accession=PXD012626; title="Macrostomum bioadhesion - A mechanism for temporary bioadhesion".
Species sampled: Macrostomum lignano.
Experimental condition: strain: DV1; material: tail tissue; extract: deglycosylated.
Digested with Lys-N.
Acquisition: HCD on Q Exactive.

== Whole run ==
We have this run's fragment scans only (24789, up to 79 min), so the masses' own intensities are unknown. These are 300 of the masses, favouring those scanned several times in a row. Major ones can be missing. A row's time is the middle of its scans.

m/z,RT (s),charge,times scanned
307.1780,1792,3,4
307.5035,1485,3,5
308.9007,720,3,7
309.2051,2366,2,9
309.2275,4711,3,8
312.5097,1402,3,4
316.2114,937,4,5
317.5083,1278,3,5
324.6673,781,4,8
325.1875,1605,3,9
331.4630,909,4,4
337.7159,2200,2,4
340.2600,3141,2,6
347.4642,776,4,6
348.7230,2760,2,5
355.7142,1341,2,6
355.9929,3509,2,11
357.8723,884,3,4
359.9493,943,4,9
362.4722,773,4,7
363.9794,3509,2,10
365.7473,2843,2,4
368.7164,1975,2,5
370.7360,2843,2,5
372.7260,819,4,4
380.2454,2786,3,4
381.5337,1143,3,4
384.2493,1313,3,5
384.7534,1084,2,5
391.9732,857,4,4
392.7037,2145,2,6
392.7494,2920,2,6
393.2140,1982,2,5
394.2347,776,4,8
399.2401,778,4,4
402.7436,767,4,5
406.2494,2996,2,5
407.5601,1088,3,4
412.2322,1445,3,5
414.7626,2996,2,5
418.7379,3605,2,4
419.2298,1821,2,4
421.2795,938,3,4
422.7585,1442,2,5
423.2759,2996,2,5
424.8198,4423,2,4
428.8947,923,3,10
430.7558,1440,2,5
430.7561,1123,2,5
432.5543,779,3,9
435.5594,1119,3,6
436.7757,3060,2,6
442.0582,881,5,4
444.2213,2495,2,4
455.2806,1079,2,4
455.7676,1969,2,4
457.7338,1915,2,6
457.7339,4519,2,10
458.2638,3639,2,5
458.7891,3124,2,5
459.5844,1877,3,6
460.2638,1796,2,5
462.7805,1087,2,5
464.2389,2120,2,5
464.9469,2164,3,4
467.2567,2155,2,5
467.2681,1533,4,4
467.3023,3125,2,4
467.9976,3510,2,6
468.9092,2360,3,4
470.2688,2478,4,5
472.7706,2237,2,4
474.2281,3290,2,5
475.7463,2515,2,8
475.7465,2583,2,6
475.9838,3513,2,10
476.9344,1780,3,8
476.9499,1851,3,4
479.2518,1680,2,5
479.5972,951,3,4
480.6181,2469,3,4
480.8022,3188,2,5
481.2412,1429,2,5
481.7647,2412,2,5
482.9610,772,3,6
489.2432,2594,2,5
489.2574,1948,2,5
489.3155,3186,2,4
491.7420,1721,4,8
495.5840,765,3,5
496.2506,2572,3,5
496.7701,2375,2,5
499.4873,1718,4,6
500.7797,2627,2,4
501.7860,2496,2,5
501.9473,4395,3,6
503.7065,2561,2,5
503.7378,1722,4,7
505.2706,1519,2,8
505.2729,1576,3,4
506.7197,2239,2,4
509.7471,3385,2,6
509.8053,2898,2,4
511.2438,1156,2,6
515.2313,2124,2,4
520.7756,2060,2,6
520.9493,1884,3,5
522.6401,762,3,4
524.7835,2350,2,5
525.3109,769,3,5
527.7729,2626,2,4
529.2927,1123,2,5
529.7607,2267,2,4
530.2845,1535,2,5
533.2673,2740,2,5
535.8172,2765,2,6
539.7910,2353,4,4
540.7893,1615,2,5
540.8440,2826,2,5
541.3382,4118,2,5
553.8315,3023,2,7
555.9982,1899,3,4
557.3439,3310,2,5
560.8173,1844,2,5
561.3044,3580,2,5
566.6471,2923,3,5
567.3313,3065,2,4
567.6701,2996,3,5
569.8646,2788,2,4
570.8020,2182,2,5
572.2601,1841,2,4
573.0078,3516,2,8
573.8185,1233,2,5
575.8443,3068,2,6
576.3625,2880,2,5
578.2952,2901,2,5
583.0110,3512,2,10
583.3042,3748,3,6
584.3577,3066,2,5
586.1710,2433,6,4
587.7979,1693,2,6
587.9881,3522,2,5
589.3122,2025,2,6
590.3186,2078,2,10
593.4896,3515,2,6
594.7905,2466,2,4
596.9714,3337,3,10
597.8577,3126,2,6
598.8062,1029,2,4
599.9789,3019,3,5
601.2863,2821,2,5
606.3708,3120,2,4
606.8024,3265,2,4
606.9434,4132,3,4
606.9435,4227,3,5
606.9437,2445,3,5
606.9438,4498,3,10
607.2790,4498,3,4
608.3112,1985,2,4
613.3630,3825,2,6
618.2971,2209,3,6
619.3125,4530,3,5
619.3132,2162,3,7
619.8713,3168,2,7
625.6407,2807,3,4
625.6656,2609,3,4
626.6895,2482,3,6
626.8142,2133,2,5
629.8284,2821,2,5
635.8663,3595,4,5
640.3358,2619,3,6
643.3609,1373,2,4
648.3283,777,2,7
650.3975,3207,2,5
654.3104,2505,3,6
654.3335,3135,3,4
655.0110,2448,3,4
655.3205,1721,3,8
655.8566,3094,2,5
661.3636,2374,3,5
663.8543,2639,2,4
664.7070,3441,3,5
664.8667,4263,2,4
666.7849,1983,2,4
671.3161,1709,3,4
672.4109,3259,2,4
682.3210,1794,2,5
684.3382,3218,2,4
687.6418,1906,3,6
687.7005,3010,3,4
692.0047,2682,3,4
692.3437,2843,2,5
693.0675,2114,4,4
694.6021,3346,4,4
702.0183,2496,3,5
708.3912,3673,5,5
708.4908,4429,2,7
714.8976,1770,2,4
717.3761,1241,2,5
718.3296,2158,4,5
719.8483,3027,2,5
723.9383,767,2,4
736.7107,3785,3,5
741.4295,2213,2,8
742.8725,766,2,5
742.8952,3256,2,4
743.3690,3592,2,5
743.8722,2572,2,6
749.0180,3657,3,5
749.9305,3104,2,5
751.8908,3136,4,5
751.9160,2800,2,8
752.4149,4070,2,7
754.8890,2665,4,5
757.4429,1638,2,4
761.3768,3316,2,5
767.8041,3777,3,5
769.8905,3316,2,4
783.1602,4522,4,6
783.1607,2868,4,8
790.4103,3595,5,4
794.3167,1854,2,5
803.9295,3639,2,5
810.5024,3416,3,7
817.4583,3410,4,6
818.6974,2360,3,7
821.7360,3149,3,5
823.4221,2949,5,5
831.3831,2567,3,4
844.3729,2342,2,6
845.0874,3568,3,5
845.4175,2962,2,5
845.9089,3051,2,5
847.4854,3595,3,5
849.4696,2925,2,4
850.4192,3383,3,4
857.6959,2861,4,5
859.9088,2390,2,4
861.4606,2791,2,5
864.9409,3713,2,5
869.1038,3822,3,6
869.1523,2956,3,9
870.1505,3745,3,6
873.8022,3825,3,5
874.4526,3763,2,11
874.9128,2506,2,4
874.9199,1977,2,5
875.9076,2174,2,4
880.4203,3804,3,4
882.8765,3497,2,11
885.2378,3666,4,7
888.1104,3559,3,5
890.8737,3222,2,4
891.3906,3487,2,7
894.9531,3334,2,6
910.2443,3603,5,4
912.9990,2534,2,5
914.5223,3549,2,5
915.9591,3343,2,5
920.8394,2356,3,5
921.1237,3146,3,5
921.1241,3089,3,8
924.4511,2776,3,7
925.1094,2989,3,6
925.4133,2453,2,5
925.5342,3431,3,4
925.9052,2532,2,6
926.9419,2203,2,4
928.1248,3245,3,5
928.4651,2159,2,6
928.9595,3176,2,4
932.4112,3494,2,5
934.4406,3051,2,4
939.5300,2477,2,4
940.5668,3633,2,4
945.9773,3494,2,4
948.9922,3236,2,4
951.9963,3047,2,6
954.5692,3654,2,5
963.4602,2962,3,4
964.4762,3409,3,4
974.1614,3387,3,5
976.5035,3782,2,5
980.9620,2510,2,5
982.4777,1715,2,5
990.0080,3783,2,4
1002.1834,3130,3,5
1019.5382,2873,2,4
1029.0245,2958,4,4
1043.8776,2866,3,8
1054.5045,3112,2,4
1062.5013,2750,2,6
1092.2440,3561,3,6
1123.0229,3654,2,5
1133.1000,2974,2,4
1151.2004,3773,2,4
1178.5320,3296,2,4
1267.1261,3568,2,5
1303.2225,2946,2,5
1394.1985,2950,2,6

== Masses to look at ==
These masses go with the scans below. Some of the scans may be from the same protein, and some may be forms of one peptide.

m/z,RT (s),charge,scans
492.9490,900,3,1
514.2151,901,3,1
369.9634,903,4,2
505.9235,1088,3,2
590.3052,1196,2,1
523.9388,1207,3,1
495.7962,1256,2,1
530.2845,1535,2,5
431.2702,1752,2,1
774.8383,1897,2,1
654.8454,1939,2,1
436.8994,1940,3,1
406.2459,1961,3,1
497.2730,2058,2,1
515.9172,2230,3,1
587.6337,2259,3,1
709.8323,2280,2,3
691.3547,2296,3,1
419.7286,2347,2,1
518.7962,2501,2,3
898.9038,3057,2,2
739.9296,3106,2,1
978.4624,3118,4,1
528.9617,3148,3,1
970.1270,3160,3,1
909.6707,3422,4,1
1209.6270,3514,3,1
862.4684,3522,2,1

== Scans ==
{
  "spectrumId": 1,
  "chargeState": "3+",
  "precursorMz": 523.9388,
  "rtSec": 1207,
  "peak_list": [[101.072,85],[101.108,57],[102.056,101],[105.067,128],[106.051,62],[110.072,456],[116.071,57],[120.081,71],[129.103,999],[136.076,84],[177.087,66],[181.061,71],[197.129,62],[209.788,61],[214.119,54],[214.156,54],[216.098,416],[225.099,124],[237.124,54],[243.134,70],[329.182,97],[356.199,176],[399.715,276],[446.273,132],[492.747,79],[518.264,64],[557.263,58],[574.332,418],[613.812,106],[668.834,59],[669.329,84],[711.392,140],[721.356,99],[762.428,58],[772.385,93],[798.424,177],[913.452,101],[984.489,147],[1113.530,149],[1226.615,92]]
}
Fragment matches: 101.072 = immonium Q; 101.108 = a1; 102.056 = immonium E; 110.072 = immonium H; 177.087 = y2; 216.098 = internal-SQ; 225.099 = internal-SH; 243.134 = internal-LE; 329.182 = b6++; 356.199 = y6++; 399.715 = y7++; 446.273 = y4; 492.747 = y9++; 518.264 = parent-NH3+++; 557.263 = y10++; 574.332 = y5; 613.812 = y11++; 668.834 = y12-H2O++; 669.329 = y12-NH3++; 711.392 = y6; 721.356 = y13++; 772.385 = b7; 798.424 = y7; 913.452 = y8; 984.489 = y9; 1113.530 = y10; 1226.615 = y11
Top hit: KSQLEADSHQRLSA
Match confidence: very strong
From: Dolichyl-diphosphooligosaccharide--protein glycosyltransferase subunit 2 (A0A1I8GRK2)

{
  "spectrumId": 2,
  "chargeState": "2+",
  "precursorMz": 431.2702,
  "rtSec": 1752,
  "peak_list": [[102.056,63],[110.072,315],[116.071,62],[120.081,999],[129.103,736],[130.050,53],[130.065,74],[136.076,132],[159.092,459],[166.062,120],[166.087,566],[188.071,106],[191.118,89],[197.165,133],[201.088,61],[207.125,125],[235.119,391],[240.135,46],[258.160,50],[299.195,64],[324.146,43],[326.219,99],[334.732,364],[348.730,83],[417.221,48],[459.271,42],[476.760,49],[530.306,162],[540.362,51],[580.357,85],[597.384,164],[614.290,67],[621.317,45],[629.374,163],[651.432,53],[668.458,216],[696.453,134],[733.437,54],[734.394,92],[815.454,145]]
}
Fragment matches: 120.081 = immonium F; 166.087 = y1; 299.195 = b6++; 348.730 = b7++; 540.362 = b5; 580.357 = b6-NH3; 597.384 = b6; 668.458 = a7; 696.453 = b7; 733.437 = y7
Top hit: KARLAGVF
Match confidence: moderate
From: Dolichyl-diphosphooligosaccharide--protein glycosyltransferase subunit 2 (A0A1I8GRK2), if the peptide is right
Apparently also in the isolation window: KIPHWVLNRQ [z=3] - 417.221 = y3; 530.306 = y4; 629.374 = y5; 815.454 = y6

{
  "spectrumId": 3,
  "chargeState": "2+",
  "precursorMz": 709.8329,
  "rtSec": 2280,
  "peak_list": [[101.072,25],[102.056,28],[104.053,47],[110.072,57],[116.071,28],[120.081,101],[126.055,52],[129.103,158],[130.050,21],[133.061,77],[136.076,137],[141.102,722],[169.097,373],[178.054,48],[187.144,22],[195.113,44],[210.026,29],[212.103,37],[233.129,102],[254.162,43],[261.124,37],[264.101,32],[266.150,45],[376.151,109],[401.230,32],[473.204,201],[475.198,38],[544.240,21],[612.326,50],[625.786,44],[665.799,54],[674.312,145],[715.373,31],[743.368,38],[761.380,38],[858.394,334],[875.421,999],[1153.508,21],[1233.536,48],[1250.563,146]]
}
Fragment matches: 104.053 = immonium M; 120.081 = immonium F; 133.061 = y1; 136.076 = immonium Y; 141.102 = a2; 169.097 = b2; 195.113 = internal-PP; 212.103 = internal-PN; 233.129 = internal-PY-CO; 254.162 = internal-PR; 261.124 = internal-PY; 264.101 = y2; 266.150 = b3; 376.151 = internal-PYD; 401.230 = internal-PRF; 473.204 = internal-PPYD; 475.198 = y4; 544.240 = b5; 612.326 = internal-PRFPN; 625.786 = y10++; 665.799 = y11-NH3++; 674.312 = y11++; 743.368 = internal-PRFPNM; 858.394 = y7-NH3; 875.421 = y7; 1153.508 = y9; 1233.536 = y10-NH3; 1250.563 = y10
Top hit: APPYDPRFPNMN
Match confidence: very strong
From: Cytochrome c oxidase subunit (A0A1I8GM94)

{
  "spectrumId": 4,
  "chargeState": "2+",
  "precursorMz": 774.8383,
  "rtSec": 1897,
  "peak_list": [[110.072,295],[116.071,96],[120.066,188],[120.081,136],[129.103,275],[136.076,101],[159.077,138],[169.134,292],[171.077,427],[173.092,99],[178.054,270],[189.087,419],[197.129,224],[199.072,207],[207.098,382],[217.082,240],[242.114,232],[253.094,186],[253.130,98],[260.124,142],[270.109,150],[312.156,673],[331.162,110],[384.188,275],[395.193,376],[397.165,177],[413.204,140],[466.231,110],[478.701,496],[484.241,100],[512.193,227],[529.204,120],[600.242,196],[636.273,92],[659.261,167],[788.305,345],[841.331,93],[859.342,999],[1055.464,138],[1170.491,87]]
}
Fragment matches: 110.072 = immonium H; 120.066 = y1; 120.081 = immonium F; 159.077 = internal-AS; 169.134 = internal-PV-CO; 173.092 = internal-TA; 189.087 = y2-H2O; 197.129 = internal-PV; 199.072 = internal-DT-H2O; 207.098 = y2; 217.082 = internal-DT; 253.094 = internal-HD; 260.124 = y3-H2O; 312.156 = internal-PVD; 397.165 = b3; 413.204 = internal-PVDT; 478.701 = b8++; 484.241 = internal-PVDTA; 512.193 = b4; 529.204 = internal-HDFE; 636.273 = b11++; 659.261 = b5; 788.305 = b6; 841.331 = b7-H2O; 859.342 = b7; 1055.464 = b9; 1170.491 = b10
Top hit: MQHDFEAPVDTAST
Match confidence: very strong
From: Cytochrome c oxidase subunit (A0A1I8GM94)

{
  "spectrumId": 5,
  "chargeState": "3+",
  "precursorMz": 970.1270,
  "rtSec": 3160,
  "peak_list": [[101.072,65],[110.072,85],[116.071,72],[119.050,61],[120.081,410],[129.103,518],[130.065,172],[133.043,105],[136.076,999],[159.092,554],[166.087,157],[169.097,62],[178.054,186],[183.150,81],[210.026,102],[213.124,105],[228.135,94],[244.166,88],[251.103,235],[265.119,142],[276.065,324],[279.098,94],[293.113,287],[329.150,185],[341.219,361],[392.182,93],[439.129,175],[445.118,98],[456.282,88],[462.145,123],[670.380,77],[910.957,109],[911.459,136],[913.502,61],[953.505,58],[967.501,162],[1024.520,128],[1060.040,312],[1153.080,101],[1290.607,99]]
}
Fragment matches: 120.081 = immonium F; 133.043 = immonium C(cam); 136.076 = immonium Y; 159.092 = immonium W; 166.087 = y1; 228.135 = internal-LN; 251.103 = internal-DY-CO; 265.119 = internal-EY-CO; 276.065 = internal-C(cam)D; 279.098 = internal-DY; 293.113 = internal-EY; 329.150 = y2; 439.129 = internal-C(cam)DY; 456.282 = b4; 462.145 = internal-WC(cam)D; 670.380 = b6; 910.957 = b16++; 911.459 = b16++ 13C; 913.502 = b8; 967.501 = b17++; 1024.520 = b18++; 1060.040 = b19++; 1153.080 = b20++; 1290.607 = b22++
Top hit: KVLDVDKDGRLSSDEYLNAWC(cam)DYF
Match confidence: strong
From: Sarcoplasmic calcium-binding protein (A0A1I8J3F6)

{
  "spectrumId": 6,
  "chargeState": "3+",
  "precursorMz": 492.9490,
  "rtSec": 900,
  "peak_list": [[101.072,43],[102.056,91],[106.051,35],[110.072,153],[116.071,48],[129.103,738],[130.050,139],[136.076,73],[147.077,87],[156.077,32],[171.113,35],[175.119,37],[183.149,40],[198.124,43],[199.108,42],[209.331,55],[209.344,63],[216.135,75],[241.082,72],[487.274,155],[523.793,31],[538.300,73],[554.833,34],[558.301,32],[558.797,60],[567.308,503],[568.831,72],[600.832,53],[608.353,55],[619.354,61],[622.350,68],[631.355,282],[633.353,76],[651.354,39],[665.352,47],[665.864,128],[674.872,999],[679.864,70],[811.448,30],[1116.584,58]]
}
Fragment matches: 106.051 = y1; 136.076 = immonium Y; 198.124 = b2-H2O; 199.108 = b2-NH3; 216.135 = b2; 487.274 = parent-NH3+++; 538.300 = y4; 558.301 = y9-H2O++; 558.797 = y9-NH3++; 567.308 = y9++; 622.350 = y10-H2O++; 631.355 = y10++; 665.864 = y11-H2O++; 674.872 = y11++; 1116.584 = y9-NH3
Top hit: KSKPINRDRYIS
Match confidence: strong
From: Small nuclear ribonucleoprotein Sm D2 (BOX15_Mlig003102g1, A0A267G5Q1)

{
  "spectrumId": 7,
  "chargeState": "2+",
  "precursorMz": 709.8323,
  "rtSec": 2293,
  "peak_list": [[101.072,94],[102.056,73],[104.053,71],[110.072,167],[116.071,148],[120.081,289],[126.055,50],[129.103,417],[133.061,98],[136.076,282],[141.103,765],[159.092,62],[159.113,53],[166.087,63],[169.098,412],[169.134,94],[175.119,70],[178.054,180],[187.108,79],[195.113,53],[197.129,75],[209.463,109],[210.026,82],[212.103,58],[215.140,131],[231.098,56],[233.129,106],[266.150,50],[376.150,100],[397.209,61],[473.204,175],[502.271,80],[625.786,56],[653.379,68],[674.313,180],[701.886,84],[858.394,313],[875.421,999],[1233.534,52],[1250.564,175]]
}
The same precursor as scan 3 and at about the same time. Shared peaks include scan 3's b2, b3, y1, y7, y10, y10++ and y11++.
Fragment matches: 104.053 = immonium M; 120.081 = immonium F; 133.061 = y1; 136.076 = immonium Y; 141.103 = a2; 169.098 = b2; 195.113 = internal-PP; 212.103 = internal-PN; 266.150 = b3; 376.150 = internal-PYD; 473.204 = internal-PPYD; 625.786 = y10++; 674.313 = y11++; 858.394 = y7-NH3; 875.421 = y7; 1233.534 = y10-NH3; 1250.564 = y10
Top hit: APPYDPRFPNMN
Match confidence: strong
From: Cytochrome c oxidase subunit (A0A1I8GM94)

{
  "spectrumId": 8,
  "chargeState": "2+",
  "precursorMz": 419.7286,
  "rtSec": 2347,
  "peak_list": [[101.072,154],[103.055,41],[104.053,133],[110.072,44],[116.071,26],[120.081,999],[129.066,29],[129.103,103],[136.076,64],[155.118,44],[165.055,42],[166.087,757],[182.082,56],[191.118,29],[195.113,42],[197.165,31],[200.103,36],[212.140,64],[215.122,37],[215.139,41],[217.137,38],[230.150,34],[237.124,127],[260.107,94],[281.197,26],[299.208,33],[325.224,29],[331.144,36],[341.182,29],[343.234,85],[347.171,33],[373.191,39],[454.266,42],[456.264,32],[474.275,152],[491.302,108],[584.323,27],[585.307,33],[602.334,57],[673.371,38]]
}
Fragment matches: 101.072 = immonium Q; 104.053 = immonium M; 120.081 = immonium F; 166.087 = y1; 200.103 = internal-QA; 212.140 = b2-H2O; 215.139 = internal-TL; 230.150 = b2; 237.124 = y2; 260.107 = internal-MQ; 325.224 = b3-H2O; 331.144 = internal-MQA; 343.234 = b3; 347.171 = y3-H2O; 373.191 = internal-LMQ; 456.264 = b4-H2O; 474.275 = b4; 584.323 = b5-H2O; 585.307 = b5-NH3; 602.334 = b5; 673.371 = b6
Top hit: KTLMQAF
Match confidence: very strong
From: Sarcoplasmic calcium-binding protein (A0A1I8J3F6)

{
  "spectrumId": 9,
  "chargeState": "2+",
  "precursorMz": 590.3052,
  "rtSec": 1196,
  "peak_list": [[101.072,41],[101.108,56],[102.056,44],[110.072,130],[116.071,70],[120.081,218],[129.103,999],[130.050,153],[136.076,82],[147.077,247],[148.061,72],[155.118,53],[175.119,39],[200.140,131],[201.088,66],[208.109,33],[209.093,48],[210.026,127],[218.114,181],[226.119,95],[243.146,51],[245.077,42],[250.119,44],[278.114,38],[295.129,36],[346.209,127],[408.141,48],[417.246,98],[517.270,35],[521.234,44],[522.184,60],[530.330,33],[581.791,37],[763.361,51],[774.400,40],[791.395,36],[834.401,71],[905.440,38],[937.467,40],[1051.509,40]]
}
Fragment matches: 101.072 = immonium Q; 101.108 = a1; 102.056 = immonium E; 130.050 = y1-NH3; 136.076 = immonium Y; 147.077 = y1; 201.088 = y2-NH3; 218.114 = y2; 226.119 = b2-NH3; 243.146 = b2; 346.209 = y3; 408.141 = internal-YDE; 417.246 = y4; 517.270 = b9++; 521.234 = b4; 522.184 = internal-NYDE; 530.330 = y5; 581.791 = parent-NH3++; 763.361 = b6; 774.400 = y7; 834.401 = b7; 937.467 = y8; 1051.509 = y9
Top hit: KNYDEIAKAQ
Match confidence: very strong
From: GOLD domain-containing protein (A0A1I8IK50)

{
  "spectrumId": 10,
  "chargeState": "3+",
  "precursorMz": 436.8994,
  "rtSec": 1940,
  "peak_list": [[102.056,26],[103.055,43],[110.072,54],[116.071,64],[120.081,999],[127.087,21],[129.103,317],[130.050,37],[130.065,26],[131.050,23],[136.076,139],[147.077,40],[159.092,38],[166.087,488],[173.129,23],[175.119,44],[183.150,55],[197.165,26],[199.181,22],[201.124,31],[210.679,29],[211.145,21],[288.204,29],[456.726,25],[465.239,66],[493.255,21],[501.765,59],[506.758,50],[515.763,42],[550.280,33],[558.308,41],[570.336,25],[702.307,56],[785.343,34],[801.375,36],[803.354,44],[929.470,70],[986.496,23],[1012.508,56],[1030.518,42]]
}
Fragment matches: 120.081 = immonium F; 166.087 = y1; 211.145 = b2-NH3; 456.726 = b8-NH3++; 465.239 = b8++; 506.758 = b9-H2O++; 515.763 = b9++; 929.470 = b8; 1012.508 = b9-H2O; 1030.518 = b9
Top hit: KVIDRDSDTIF
Match confidence: strong
From: Sarcoplasmic calcium-binding protein (A0A1I8J3F6)

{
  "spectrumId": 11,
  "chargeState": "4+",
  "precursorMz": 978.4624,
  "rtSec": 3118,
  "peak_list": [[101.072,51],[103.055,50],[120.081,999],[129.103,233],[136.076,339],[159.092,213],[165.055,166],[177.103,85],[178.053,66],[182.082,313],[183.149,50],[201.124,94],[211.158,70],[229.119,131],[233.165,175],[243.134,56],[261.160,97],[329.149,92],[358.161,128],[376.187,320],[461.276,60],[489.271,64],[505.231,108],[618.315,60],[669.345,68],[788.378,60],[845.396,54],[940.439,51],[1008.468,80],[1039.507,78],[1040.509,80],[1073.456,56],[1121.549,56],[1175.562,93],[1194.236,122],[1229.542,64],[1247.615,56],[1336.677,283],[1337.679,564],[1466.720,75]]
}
Fragment matches: 101.072 = immonium Q; 120.081 = immonium F; 136.076 = immonium Y; 159.092 = immonium W; 182.082 = y1; 201.124 = internal-VE-CO; 229.119 = internal-VE; 329.149 = y2; 788.378 = b8; 845.396 = b9; 1008.468 = b10; 1073.456 = y9; 1121.549 = b11; 1175.562 = b31+++; 1229.542 = y11
Top hit: KAVETSGDGYIQLQEYRN(deam)IQEAWGVSREEADGFY picked at isotope +1
Match confidence: weak
Could also be: KAVETSGDGYIQLQEYRNIQEAWGVSREEADGFY picked at isotope +2 [very weak]; KAVETSGDGYIQLQEYRNIQ(deam)EAWGVSREEADGFY picked at isotope +1 [very weak]; KAVETSGDGYIQLQ(deam)EYRNIQEAWGVSREEADGFY picked at isotope +1 [very weak]
The extra dalton could be deamidation or an isotope peak.
From: Sarcoplasmic calcium-binding protein (A0A1I8J3F6), if the peptide is right

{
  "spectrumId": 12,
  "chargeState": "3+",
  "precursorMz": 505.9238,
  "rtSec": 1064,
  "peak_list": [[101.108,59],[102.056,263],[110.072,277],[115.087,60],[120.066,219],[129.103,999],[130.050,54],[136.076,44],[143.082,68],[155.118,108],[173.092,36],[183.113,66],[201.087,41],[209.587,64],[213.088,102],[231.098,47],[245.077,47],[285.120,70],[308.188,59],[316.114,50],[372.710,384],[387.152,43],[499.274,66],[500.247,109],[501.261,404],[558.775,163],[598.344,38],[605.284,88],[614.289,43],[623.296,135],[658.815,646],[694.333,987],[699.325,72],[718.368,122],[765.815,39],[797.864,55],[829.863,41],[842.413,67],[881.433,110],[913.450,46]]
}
Fragment matches: 101.108 = a1; 102.056 = immonium E; 115.087 = internal-AA-CO; 143.082 = internal-AA; 173.092 = internal-AE-CO; 183.113 = b2-NH3; 201.087 = internal-AE; 245.077 = internal-ED; 308.188 = y5++; 316.114 = internal-AED; 372.710 = y6++; 387.152 = internal-AAED; 499.274 = y4-NH3; 500.247 = parent-NH3+++; 501.261 = y9++; 558.775 = y10++; 598.344 = y5-NH3; 614.289 = y11-H2O++; 623.296 = y11++; 658.815 = y12++; 694.333 = y13++; 842.413 = y7-NH3; 913.450 = y8-NH3
Top hit: KAAEDAADEVQRRG
Match confidence: very strong
From: Surfeit locus protein 4 homolog (BOX15_Mlig005469g1, A0A267DJT2)

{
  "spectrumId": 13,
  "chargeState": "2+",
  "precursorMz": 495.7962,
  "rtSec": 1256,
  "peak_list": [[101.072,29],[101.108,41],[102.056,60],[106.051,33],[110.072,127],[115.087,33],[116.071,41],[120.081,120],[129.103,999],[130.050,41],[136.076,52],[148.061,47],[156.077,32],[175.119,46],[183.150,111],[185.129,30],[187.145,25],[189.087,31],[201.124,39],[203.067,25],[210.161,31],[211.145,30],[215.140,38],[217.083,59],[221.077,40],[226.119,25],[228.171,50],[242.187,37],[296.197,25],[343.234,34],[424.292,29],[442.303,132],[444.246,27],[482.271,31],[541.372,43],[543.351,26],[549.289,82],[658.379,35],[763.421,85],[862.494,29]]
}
Fragment matches: 101.108 = a1; 106.051 = y1; 203.067 = y2-H2O; 210.161 = b2-H2O; 211.145 = b2-NH3; 221.077 = y2; 228.171 = b2; 343.234 = internal-TIK; 424.292 = b4-H2O; 442.303 = b4; 444.246 = internal-KVTD; 549.289 = y5; 763.421 = y7; 862.494 = y8
Top hit: KVTIKVTDS
Match confidence: very strong
From: GOLD domain-containing protein (A0A1I8IK50)

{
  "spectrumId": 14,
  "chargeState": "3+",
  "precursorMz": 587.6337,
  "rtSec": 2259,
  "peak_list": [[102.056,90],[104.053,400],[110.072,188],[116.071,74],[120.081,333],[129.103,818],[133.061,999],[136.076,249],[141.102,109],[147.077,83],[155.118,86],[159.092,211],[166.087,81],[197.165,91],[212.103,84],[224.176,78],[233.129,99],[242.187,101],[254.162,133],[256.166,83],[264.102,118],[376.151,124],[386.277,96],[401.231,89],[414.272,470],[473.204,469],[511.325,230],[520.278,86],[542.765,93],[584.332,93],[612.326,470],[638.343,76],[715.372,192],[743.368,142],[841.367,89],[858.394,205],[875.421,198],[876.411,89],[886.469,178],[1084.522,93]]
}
Compared with scan 3, the neutral mass is about 342.23 Da heavier. Shared peaks include scan 3's y1, y2 and y7. Shifted by that mass: that scan's b2 to 511.325 (b5 here), b5 to 886.469 (b8 here).
Fragment matches: 104.053 = immonium M; 120.081 = immonium F; 133.061 = y1; 136.076 = immonium Y; 212.103 = internal-PN; 224.176 = b2-H2O; 242.187 = b2; 254.162 = internal-PR; 256.166 = b5++; 264.102 = y2; 376.151 = internal-PYD; 386.277 = a4; 401.231 = internal-PRF; 414.272 = b4; 473.204 = internal-PPYD; 511.325 = b5; 612.326 = internal-PRFPN; 743.368 = internal-PRFPNM; 858.394 = y7-NH3; 875.421 = y7; 886.469 = b8
Top hit: KLTAPPYDPRFPNMN
Match confidence: strong
From: Cytochrome c oxidase subunit (A0A1I8GM94)

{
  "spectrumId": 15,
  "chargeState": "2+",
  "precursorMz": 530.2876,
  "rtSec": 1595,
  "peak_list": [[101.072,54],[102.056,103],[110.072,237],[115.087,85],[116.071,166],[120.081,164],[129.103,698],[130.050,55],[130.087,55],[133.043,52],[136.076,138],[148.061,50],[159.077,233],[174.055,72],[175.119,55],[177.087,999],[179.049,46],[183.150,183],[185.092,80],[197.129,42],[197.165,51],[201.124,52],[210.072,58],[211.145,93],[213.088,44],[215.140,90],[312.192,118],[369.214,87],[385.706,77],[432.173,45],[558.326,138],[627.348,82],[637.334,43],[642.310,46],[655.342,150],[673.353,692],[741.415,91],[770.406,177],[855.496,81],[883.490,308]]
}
Fragment matches: 159.077 = y2-H2O; 177.087 = y2; 183.150 = internal-PI-CO; 185.092 = internal-DP-CO; 197.129 = internal-IT-H2O; 211.145 = internal-PI; 213.088 = internal-DP; 215.140 = internal-IT; 312.192 = internal-PIT; 369.214 = b4-NH3; 385.706 = b8++; 558.326 = b6; 655.342 = b7-H2O; 673.353 = b7; 770.406 = b8; 855.496 = a9; 883.490 = b9
Top hit: KLGSTADPITG
Match confidence: strong
From: Cytochrome c oxidase subunit (A0A1I8GM94)

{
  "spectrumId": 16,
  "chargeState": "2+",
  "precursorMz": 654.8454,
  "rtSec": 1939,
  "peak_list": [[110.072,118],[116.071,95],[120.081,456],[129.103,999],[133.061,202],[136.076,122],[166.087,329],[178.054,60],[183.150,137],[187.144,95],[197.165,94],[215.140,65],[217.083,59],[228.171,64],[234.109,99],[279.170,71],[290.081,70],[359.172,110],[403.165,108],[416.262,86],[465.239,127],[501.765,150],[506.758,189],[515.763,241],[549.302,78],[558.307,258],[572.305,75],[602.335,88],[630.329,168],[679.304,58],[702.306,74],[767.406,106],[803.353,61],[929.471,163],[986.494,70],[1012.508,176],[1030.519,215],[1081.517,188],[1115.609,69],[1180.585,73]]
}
The same neutral mass as scan 10, in a different charge state and at about the same time. Recurring here: that scan's b8, b8++, b9, b9++ and y1.
Fragment matches: 120.081 = immonium F; 166.087 = y1; 228.171 = b2; 279.170 = y2; 465.239 = b8++; 506.758 = b9-H2O++; 515.763 = b9++; 572.305 = b10++; 929.471 = b8; 1012.508 = b9-H2O; 1030.519 = b9; 1081.517 = y9; 1180.585 = y10
Top hit: KVIDRDSDTIF
Match confidence: very strong
From: Sarcoplasmic calcium-binding protein (A0A1I8J3F6)

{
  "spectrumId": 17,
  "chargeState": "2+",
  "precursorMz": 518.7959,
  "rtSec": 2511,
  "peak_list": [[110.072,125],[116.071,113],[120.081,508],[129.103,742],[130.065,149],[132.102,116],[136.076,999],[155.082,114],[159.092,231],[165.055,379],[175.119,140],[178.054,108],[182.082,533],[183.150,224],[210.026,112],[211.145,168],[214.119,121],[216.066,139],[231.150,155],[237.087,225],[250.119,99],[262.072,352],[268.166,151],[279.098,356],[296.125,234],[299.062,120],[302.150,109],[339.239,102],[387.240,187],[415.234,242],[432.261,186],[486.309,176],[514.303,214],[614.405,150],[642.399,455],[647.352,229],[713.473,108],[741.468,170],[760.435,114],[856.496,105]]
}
Fragment matches: 120.081 = immonium F; 136.076 = immonium Y; 155.082 = internal-GP; 182.082 = y1; 211.145 = b2-NH3; 214.119 = internal-VN; 268.166 = internal-GPL; 279.098 = y2-NH3; 296.125 = y2; 302.150 = internal-FGP; 415.234 = b4-NH3; 432.261 = b4; 614.405 = a6; 642.399 = b6; 713.473 = a7; 741.468 = b7
Top hit: KVFGPLVNY
Match confidence: very strong
From: Sarcoplasmic calcium-binding protein (A0A1I8J3F6)

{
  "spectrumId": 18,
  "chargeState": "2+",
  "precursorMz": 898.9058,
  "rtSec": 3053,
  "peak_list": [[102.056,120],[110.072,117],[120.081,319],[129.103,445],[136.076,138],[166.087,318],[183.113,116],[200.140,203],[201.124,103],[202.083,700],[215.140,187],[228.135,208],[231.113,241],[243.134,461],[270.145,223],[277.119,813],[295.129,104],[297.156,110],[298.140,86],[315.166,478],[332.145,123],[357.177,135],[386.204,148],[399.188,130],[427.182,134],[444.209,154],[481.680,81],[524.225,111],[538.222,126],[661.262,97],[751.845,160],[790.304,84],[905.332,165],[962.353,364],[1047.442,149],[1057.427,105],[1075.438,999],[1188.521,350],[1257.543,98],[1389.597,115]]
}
Fragment matches: 102.056 = immonium E; 120.081 = immonium F; 166.087 = y1; 183.113 = b2-NH3; 200.140 = b2; 201.124 = internal-IS; 202.083 = internal-SN; 215.140 = internal-LE-CO; 228.135 = internal-NL; 243.134 = internal-LE; 277.119 = y2-H2O; 295.129 = y2; 297.156 = internal-ISN-H2O; 315.166 = internal-ISN; 357.177 = internal-NLE; 386.204 = b4; 444.209 = internal-SNLE; 481.680 = b9++; 538.222 = b10++; 661.262 = b6; 751.845 = b14++; 790.304 = b7; 905.332 = b8; 962.353 = b9; 1047.442 = a10; 1057.427 = b10-H2O; 1075.438 = b10; 1188.521 = b11; 1257.543 = b12-H2O; 1389.597 = b13
Top hit: KAADC(cam)DEDGLISNLEF
Match confidence: very strong
From: Sarcoplasmic calcium-binding protein (A0A1I8J3F6)

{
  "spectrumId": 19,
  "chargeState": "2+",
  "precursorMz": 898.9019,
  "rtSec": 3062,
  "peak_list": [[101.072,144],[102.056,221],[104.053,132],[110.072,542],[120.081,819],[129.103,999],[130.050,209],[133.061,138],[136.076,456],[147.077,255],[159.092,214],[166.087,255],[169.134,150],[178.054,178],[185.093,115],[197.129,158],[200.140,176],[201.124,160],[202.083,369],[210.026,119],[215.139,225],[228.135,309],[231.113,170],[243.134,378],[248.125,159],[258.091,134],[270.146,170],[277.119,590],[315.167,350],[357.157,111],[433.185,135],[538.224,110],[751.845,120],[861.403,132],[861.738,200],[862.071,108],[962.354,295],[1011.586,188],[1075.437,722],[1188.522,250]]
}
The same precursor as scan 18 and at about the same time. Shared peaks include scan 18's b2, b9, b10, b10++, b11, b14++ and y1.
Fragment matches: 102.056 = immonium E; 120.081 = immonium F; 166.087 = y1; 200.140 = b2; 277.119 = y2-H2O; 315.167 = internal-ISN; 538.224 = b10++; 751.845 = b14++; 962.354 = b9; 1075.437 = b10; 1188.522 = b11
Top hit: KAADC(cam)DEDGLISNLEF
Match confidence: strong
From: Sarcoplasmic calcium-binding protein (A0A1I8J3F6)

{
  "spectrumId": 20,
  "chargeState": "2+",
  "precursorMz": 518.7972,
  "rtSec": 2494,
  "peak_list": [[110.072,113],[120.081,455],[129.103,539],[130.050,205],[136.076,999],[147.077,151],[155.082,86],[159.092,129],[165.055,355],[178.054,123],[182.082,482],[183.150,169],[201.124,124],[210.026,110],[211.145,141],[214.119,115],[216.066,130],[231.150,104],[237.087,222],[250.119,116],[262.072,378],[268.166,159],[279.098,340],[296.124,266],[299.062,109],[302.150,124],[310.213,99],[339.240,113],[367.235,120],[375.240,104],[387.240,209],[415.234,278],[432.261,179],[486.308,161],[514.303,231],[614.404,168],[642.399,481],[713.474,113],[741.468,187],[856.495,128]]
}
The same precursor as scan 17 and at about the same time. The peaks in common include scan 17's b4, b6, b7, y1 and y2.
Fragment matches: 120.081 = immonium F; 136.076 = immonium Y; 155.082 = internal-GP; 182.082 = y1; 211.145 = b2-NH3; 214.119 = internal-VN; 268.166 = internal-GPL; 279.098 = y2-NH3; 296.124 = y2; 302.150 = internal-FGP; 310.213 = internal-PLV; 367.235 = internal-GPLV; 375.240 = b3; 415.234 = b4-NH3; 432.261 = b4; 614.404 = a6; 642.399 = b6; 713.474 = a7; 741.468 = b7
Top hit: KVFGPLVNY
Match confidence: very strong
From: Sarcoplasmic calcium-binding protein (A0A1I8J3F6)

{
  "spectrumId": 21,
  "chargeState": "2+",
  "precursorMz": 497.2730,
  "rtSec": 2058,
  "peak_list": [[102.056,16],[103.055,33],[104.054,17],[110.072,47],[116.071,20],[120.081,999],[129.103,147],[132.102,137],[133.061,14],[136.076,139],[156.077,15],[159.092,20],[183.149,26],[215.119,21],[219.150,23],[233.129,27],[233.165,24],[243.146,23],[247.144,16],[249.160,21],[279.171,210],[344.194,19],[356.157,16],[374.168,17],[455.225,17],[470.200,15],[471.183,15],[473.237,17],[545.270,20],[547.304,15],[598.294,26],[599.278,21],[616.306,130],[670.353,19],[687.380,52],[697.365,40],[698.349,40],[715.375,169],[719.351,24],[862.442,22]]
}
Fragment matches: 120.081 = immonium F; 132.102 = y1; 219.150 = internal-VF-CO; 243.146 = b2; 247.144 = internal-VF; 279.171 = y2; 344.194 = b3; 545.270 = b6; 598.294 = b7-H2O; 599.278 = b7-NH3; 616.306 = b7; 687.380 = a8; 697.365 = b8-H2O; 698.349 = b8-NH3; 715.375 = b8; 862.442 = b9
Top hit: KNTGSGAVFL
Match confidence: very strong
From: Dolichyl-diphosphooligosaccharide--protein glycosyltransferase subunit 2 (A0A1I8GRK2)

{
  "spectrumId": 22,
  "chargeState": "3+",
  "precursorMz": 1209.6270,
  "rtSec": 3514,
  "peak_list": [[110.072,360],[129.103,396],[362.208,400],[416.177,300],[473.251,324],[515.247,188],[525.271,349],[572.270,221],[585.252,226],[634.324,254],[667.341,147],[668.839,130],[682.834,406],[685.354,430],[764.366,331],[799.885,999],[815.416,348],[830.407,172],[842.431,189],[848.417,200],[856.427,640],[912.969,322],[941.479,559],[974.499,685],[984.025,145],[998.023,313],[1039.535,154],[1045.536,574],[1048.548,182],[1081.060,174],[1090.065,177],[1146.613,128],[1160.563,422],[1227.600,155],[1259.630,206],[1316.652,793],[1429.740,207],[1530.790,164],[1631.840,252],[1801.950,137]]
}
Fragment matches: 110.072 = immonium H; 129.103 = y1-H2O; 473.251 = b4; 572.270 = y11-NH3++; 634.324 = y5; 682.834 = b13++; 764.366 = b14++; 799.885 = b15++; 856.427 = b16++; 912.969 = b17++; 941.479 = b18++; 974.499 = y9; 998.023 = b19++; 1039.535 = b20-H2O++; 1045.536 = y10; 1048.548 = b20++; 1090.065 = b21-H2O++; 1146.613 = b22-H2O++; 1160.563 = y11; 1227.600 = b12; 1259.630 = y12; 1316.652 = y13; 1429.740 = y14; 1530.790 = y15; 1631.840 = y16; 1801.950 = y18
Top hit: KASWPLDDAATAHYALLGLTTLGVDAPSGVC(cam)EVVK picked at isotope +1
Match confidence: very strong
From: Dolichyl-diphosphooligosaccharide--protein glycosyltransferase subunit 2 (A0A1I8GRK2)

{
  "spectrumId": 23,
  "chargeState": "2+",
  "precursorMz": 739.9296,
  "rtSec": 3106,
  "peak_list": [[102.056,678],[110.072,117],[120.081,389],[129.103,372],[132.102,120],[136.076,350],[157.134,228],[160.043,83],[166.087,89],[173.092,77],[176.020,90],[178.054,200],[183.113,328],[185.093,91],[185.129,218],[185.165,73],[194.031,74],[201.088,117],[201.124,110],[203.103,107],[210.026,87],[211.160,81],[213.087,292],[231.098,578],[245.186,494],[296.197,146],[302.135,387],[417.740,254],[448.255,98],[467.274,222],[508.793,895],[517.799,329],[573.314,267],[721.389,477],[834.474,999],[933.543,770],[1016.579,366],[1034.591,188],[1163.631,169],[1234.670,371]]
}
Fragment matches: 102.056 = immonium E; 132.102 = y1; 136.076 = immonium Y; 157.134 = internal-AL-CO; 173.092 = internal-TA; 183.113 = internal-VT-H2O; 185.093 = internal-TT-H2O; 185.129 = internal-AL; 201.088 = internal-EA; 201.124 = internal-VT; 203.103 = internal-TT; 213.087 = internal-TE-H2O; 231.098 = internal-TE; 245.186 = y2; 302.135 = internal-TEA; 417.740 = b8++; 448.255 = b4; 467.274 = b9++; 508.793 = b10-H2O++; 517.799 = b10++; 573.314 = b11-H2O++; 721.389 = b7; 834.474 = b8; 933.543 = b9; 1016.579 = b10-H2O; 1034.591 = b10; 1163.631 = b11; 1234.670 = b12
Top hit: KGVYTTALVTEALL
Match confidence: very strong
From: Dolichyl-diphosphooligosaccharide--protein glycosyltransferase subunit 2 (A0A1I8GRK2)

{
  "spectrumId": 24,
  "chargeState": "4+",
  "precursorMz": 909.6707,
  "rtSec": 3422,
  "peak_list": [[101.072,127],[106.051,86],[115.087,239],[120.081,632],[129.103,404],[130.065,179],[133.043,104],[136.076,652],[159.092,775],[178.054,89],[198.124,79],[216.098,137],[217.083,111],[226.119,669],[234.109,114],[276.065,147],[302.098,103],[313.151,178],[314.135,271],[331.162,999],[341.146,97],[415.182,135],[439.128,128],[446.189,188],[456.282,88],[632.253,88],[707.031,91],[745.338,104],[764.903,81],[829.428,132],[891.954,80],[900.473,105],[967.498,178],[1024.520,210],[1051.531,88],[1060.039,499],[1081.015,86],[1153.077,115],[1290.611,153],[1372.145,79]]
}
Fragment matches: 101.072 = immonium Q; 106.051 = y1; 120.081 = immonium F; 133.043 = immonium C(cam); 136.076 = immonium Y; 159.092 = immonium W; 198.124 = internal-PQ-CO; 216.098 = y2-H2O; 217.083 = y2-NH3; 226.119 = internal-PQ; 234.109 = y2; 276.065 = internal-C(cam)D; 302.098 = internal-GED; 313.151 = y3-H2O; 314.135 = y3-NH3; 331.162 = y3; 341.146 = internal-DPQ; 415.182 = internal-LGED; 439.128 = internal-C(cam)DY; 446.189 = y4; 456.282 = b4; 632.253 = y6; 707.031 = b19+++; 745.338 = y7; 764.903 = b14++; 829.428 = b15++; 967.498 = b17++; 1024.520 = b18++; 1051.531 = b19-NH3++; 1060.039 = b19++; 1153.077 = b20++; 1290.611 = b22++; 1372.145 = b23++
Top hit: KVLDVDKDGRLSSDEYLNAWC(cam)DYFLGEDPQS picked at isotope +1
Match confidence: very strong
From: Sarcoplasmic calcium-binding protein (A0A1I8J3F6)

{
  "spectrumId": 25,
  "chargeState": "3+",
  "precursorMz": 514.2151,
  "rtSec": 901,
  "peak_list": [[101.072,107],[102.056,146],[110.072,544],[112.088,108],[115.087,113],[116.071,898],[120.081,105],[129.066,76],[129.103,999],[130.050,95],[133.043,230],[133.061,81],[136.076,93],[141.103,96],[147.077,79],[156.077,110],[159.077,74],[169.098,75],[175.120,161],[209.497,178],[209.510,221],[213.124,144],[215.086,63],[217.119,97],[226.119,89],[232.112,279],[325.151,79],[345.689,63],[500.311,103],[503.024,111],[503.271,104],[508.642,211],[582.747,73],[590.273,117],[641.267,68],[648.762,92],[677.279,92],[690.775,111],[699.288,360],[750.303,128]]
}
Fragment matches: 112.088 = immonium R-NH3; 116.071 = y1; 133.043 = a1; 217.119 = y2; 232.112 = a2; 582.747 = b9++; 590.273 = y5; 641.267 = y10++; 750.303 = y6
Top hit: C(cam)VRC(cam)TNC(cam)GRC(cam)TP
Match confidence: very strong
From: a variant or close relative of 40S ribosomal protein S26 (BOX15_Mlig001699g1, A0A267GPE8)

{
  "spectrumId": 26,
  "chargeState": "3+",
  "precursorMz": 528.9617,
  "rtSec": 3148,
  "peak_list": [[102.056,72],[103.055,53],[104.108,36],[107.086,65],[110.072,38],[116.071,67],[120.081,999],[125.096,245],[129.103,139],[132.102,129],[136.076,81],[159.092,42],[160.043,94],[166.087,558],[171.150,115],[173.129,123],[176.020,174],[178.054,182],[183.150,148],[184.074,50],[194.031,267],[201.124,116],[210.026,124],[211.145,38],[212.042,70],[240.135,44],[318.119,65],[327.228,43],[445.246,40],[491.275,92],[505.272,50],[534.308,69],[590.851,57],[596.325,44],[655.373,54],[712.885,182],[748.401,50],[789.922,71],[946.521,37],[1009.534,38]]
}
Fragment matches: 102.056 = immonium E; 120.081 = immonium F; 166.087 = y1; 240.135 = b2-H2O; 505.272 = b8++; 596.325 = b10-H2O++; 655.373 = y11-H2O++; 1009.534 = b8
Top hit: KEKFFESIVTPIF
Match confidence: weak
From: Sarcoplasmic calcium-binding protein (A0A1I8J3F6), if the peptide is right

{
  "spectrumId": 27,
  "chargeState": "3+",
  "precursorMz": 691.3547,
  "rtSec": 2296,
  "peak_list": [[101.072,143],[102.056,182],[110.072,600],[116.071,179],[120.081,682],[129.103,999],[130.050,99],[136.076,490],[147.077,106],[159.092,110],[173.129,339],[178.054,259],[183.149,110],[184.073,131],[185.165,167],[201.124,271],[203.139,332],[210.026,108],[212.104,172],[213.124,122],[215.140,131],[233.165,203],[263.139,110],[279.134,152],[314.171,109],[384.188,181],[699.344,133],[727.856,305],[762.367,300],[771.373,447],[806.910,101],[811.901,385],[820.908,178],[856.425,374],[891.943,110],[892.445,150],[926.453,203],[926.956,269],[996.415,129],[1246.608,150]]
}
Fragment matches: 102.056 = immonium E; 110.072 = immonium H; 136.076 = immonium Y; 173.129 = internal-SL-CO; 201.124 = internal-SL; 203.139 = y2; 212.104 = internal-NP; 314.171 = internal-IEA; 384.188 = b4-NH3; 699.344 = b7; 727.856 = b14++; 762.367 = b15-H2O++; 771.373 = b15++; 811.901 = b16-H2O++; 820.908 = b16++; 856.425 = b17++; 891.943 = b18++; 892.445 = b18++ 13C; 926.453 = b19-H2O++; 926.956 = b19-NH3++; 1246.608 = b12
Top hit: KSANPSNIEAAYHASVAASLA
Match confidence: strong
From: Dolichyl-diphosphooligosaccharide--protein glycosyltransferase subunit 2 (A0A1I8GRK2)

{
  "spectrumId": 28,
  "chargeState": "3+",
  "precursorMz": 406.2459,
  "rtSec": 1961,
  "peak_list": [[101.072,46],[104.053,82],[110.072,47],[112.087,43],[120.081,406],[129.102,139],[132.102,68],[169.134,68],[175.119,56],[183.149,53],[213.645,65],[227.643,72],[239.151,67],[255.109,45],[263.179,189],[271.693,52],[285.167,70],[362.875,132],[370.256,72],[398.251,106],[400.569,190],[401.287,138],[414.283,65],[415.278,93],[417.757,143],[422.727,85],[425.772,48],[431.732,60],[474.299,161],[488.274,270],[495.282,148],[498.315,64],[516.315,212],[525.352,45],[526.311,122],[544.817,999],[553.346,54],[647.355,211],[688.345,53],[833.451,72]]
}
Fragment matches: 104.053 = immonium M; 112.087 = immonium R-NH3; 132.102 = y1; 227.643 = b4-NH3++; 400.569 = parent-NH3+++; 401.287 = y3; 495.282 = y8++; 516.315 = y4; 544.817 = y9++; 553.346 = b5-NH3; 647.355 = y5; 833.451 = y7
Top hit: KVRSVMDRLL
Match confidence: very strong
From: Dolichyl-diphosphooligosaccharide--protein glycosyltransferase subunit 2 (A0A1I8GRK2)

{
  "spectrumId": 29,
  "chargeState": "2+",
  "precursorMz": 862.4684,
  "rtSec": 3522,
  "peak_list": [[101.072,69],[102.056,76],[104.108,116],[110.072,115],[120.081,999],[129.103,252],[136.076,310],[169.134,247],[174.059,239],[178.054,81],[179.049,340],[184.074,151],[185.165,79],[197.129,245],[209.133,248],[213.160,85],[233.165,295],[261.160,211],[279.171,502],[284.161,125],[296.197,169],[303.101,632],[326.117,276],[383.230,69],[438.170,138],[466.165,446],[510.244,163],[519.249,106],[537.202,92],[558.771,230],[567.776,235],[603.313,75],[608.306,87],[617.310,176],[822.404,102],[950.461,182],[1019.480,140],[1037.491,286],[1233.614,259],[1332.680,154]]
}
Fragment matches: 101.072 = immonium Q; 120.081 = immonium F; 169.134 = internal-PV-CO; 185.165 = internal-VL-CO; 197.129 = internal-PV; 213.160 = internal-VL; 261.160 = y2-H2O; 279.171 = y2; 284.161 = internal-SPV; 296.197 = internal-PVV; 383.230 = internal-SPVV; 510.244 = b10-H2O++; 519.249 = b10++; 558.771 = b11-H2O++; 567.776 = b11++; 608.306 = b12-H2O++; 617.310 = b12++; 822.404 = b8; 950.461 = b9; 1019.480 = b10-H2O; 1037.491 = b10; 1233.614 = b12; 1332.680 = b13
Top hit: KSFADSSVQSPVVLFL
Match confidence: strong
From: Dolichyl-diphosphooligosaccharide--protein glycosyltransferase subunit 2 (A0A1I8GRK2)

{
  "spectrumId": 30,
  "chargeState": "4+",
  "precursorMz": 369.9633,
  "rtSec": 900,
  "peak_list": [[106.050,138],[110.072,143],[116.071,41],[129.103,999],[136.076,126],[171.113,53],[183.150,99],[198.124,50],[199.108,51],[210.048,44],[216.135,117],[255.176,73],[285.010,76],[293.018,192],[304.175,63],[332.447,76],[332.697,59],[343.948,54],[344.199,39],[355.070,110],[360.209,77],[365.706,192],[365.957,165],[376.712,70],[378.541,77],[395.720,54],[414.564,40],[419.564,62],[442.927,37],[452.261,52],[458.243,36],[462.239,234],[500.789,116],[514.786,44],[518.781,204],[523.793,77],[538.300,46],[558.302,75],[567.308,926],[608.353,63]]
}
Same neutral mass as scan 6, in a different charge state and at about the same time. Shared peaks include scan 6's b2, y1, y4 and y9++.
Fragment matches: 106.050 = y1; 136.076 = immonium Y; 198.124 = b2-H2O; 199.108 = b2-NH3; 216.135 = b2; 365.706 = parent-NH3++++; 365.957 = parent-NH3++++ 13C; 378.541 = y9+++; 462.239 = y7++; 518.781 = y8++; 538.300 = y4; 558.302 = y9-H2O++; 567.308 = y9++
Top hit: KSKPINRDRYIS
Match confidence: very strong
From: Small nuclear ribonucleoprotein Sm D2 (BOX15_Mlig003102g1, A0A267G5Q1)

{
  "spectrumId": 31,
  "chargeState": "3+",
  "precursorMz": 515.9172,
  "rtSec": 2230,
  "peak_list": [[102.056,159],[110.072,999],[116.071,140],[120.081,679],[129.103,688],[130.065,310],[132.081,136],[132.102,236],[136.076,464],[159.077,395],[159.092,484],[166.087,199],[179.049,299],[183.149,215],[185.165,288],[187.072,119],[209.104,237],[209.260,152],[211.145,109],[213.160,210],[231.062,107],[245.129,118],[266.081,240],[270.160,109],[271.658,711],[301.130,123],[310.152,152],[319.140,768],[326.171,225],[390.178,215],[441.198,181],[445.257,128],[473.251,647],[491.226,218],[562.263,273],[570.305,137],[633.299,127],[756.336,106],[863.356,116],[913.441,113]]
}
Fragment matches: 110.072 = immonium H; 136.076 = immonium Y; 159.077 = internal-AS; 159.092 = immonium W; 183.149 = internal-PL-CO; 187.072 = internal-DA; 209.104 = internal-AH; 211.145 = internal-PL; 231.062 = internal-DD; 301.130 = y2-H2O; 310.152 = internal-TAH; 319.140 = y2; 326.171 = internal-PLD; 390.178 = y3; 441.198 = internal-PLDD; 445.257 = a4; 473.251 = b4; 491.226 = y4; 562.263 = y5; 570.305 = b5; 633.299 = y6; 863.356 = y8; 913.441 = b8
Top hit: KASWPLDDAATAHY
Match confidence: very strong
From: Dolichyl-diphosphooligosaccharide--protein glycosyltransferase subunit 2 (A0A1I8GRK2)

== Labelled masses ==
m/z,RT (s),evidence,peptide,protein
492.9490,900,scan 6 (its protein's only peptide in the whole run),KSKPINRDRYIS,Small nuclear ribonucleoprotein Sm D2 (A0A267G5Q1) (rests on one peptide)
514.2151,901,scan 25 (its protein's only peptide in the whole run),C(cam)VRC(cam)TNC(cam)GRC(cam)TP,a variant or close relative of 40S ribosomal protein S26 (A0A267GPE8) (rests on one peptide)
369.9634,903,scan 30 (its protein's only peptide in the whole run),KSKPINRDRYIS,Small nuclear ribonucleoprotein Sm D2 (A0A267G5Q1) (rests on one peptide)
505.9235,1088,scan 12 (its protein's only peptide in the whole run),KAAEDAADEVQRRG,Surfeit locus protein 4 homolog (A0A267DJT2) (rests on one peptide)
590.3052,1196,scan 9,KNYDEIAKAQ,GOLD domain-containing protein (A0A1I8IK50)
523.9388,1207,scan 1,KSQLEADSHQRLSA,Dolichyl-diphosphooligosaccharide--protein glycosyltransferase subunit 2 (A0A1I8GRK2)
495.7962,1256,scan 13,KVTIKVTDS,GOLD domain-containing protein (A0A1I8IK50)
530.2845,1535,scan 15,KLGSTADPITG,Cytochrome c oxidase subunit (A0A1I8GM94)
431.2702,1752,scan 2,KARLAGVF (uncertain),"Dolichyl-diphosphooligosaccharide--protein glycosyltransferase subunit 2 (A0A1I8GRK2), if the peptide is right"
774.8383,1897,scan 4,MQHDFEAPVDTAST,Cytochrome c oxidase subunit (A0A1I8GM94)
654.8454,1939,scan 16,KVIDRDSDTIF,Sarcoplasmic calcium-binding protein (A0A1I8J3F6)
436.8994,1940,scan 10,KVIDRDSDTIF,Sarcoplasmic calcium-binding protein (A0A1I8J3F6)
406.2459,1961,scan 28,KVRSVMDRLL,Dolichyl-diphosphooligosaccharide--protein glycosyltransferase subunit 2 (A0A1I8GRK2)
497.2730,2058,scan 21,KNTGSGAVFL,Dolichyl-diphosphooligosaccharide--protein glycosyltransferase subunit 2 (A0A1I8GRK2)
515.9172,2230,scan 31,KASWPLDDAATAHY,Dolichyl-diphosphooligosaccharide--protein glycosyltransferase subunit 2 (A0A1I8GRK2)
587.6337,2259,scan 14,KLTAPPYDPRFPNMN,Cytochrome c oxidase subunit (A0A1I8GM94)
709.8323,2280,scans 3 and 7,APPYDPRFPNMN,Cytochrome c oxidase subunit (A0A1I8GM94)
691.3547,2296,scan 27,KSANPSNIEAAYHASVAASLA,Dolichyl-diphosphooligosaccharide--protein glycosyltransferase subunit 2 (A0A1I8GRK2)
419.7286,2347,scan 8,KTLMQAF,Sarcoplasmic calcium-binding protein (A0A1I8J3F6)
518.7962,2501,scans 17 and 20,KVFGPLVNY,Sarcoplasmic calcium-binding protein (A0A1I8J3F6)
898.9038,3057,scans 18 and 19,KAADC(cam)DEDGLISNLEF,Sarcoplasmic calcium-binding protein (A0A1I8J3F6)
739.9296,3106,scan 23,KGVYTTALVTEALL,Dolichyl-diphosphooligosaccharide--protein glycosyltransferase subunit 2 (A0A1I8GRK2)
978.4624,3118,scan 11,KAVETSGDGYIQLQEYRN(deam)IQEAWGVSREEADGFY picked at isotope +1 (only a guess),"Sarcoplasmic calcium-binding protein (A0A1I8J3F6), if the peptide is right"
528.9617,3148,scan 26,KEKFFESIVTPIF (uncertain),"Sarcoplasmic calcium-binding protein (A0A1I8J3F6), if the peptide is right"
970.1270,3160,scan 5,KVLDVDKDGRLSSDEYLNAWC(cam)DYF,Sarcoplasmic calcium-binding protein (A0A1I8J3F6)
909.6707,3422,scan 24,KVLDVDKDGRLSSDEYLNAWC(cam)DYFLGEDPQS picked at isotope +1,Sarcoplasmic calcium-binding protein (A0A1I8J3F6)
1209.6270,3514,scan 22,KASWPLDDAATAHYALLGLTTLGVDAPSGVC(cam)EVVK picked at isotope +1,Dolichyl-diphosphooligosaccharide--protein glycosyltransferase subunit 2 (A0A1I8GRK2)
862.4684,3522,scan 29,KSFADSSVQSPVVLFL,Dolichyl-diphosphooligosaccharide--protein glycosyltransferase subunit 2 (A0A1I8GRK2)

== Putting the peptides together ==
- Scans 1, 21, 22, 23, 27, 28, 29 and 31: 8 peptides of Dolichyl-diphosphooligosaccharide--protein glycosyltransferase subunit 2 (A0A1I8GRK2). These scans cover residues 40-95, 140-149, 201-214, 257-272, 312-321 and 410-423 of its 657 residues. Scan 2 may belong here too.
- Scans 3, 4, 7, 14 and 15: 4 peptides of Cytochrome c oxidase subunit (A0A1I8GM94). These scans cover residues 10-49 of its 108 residues.
- Scans 5, 8, 10, 16, 17, 18, 19, 20 and 24: 6 peptides of Sarcoplasmic calcium-binding protein (A0A1I8J3F6). These scans cover residues 124-157, 191-199 and 347-377 of its 394 residues. Scans 11 and 26 may belong here too.
- Scans 9 and 13: 2 peptides of GOLD domain-containing protein (A0A1I8IK50). These scans cover residues 58-66 and 123-132 of its 209 residues.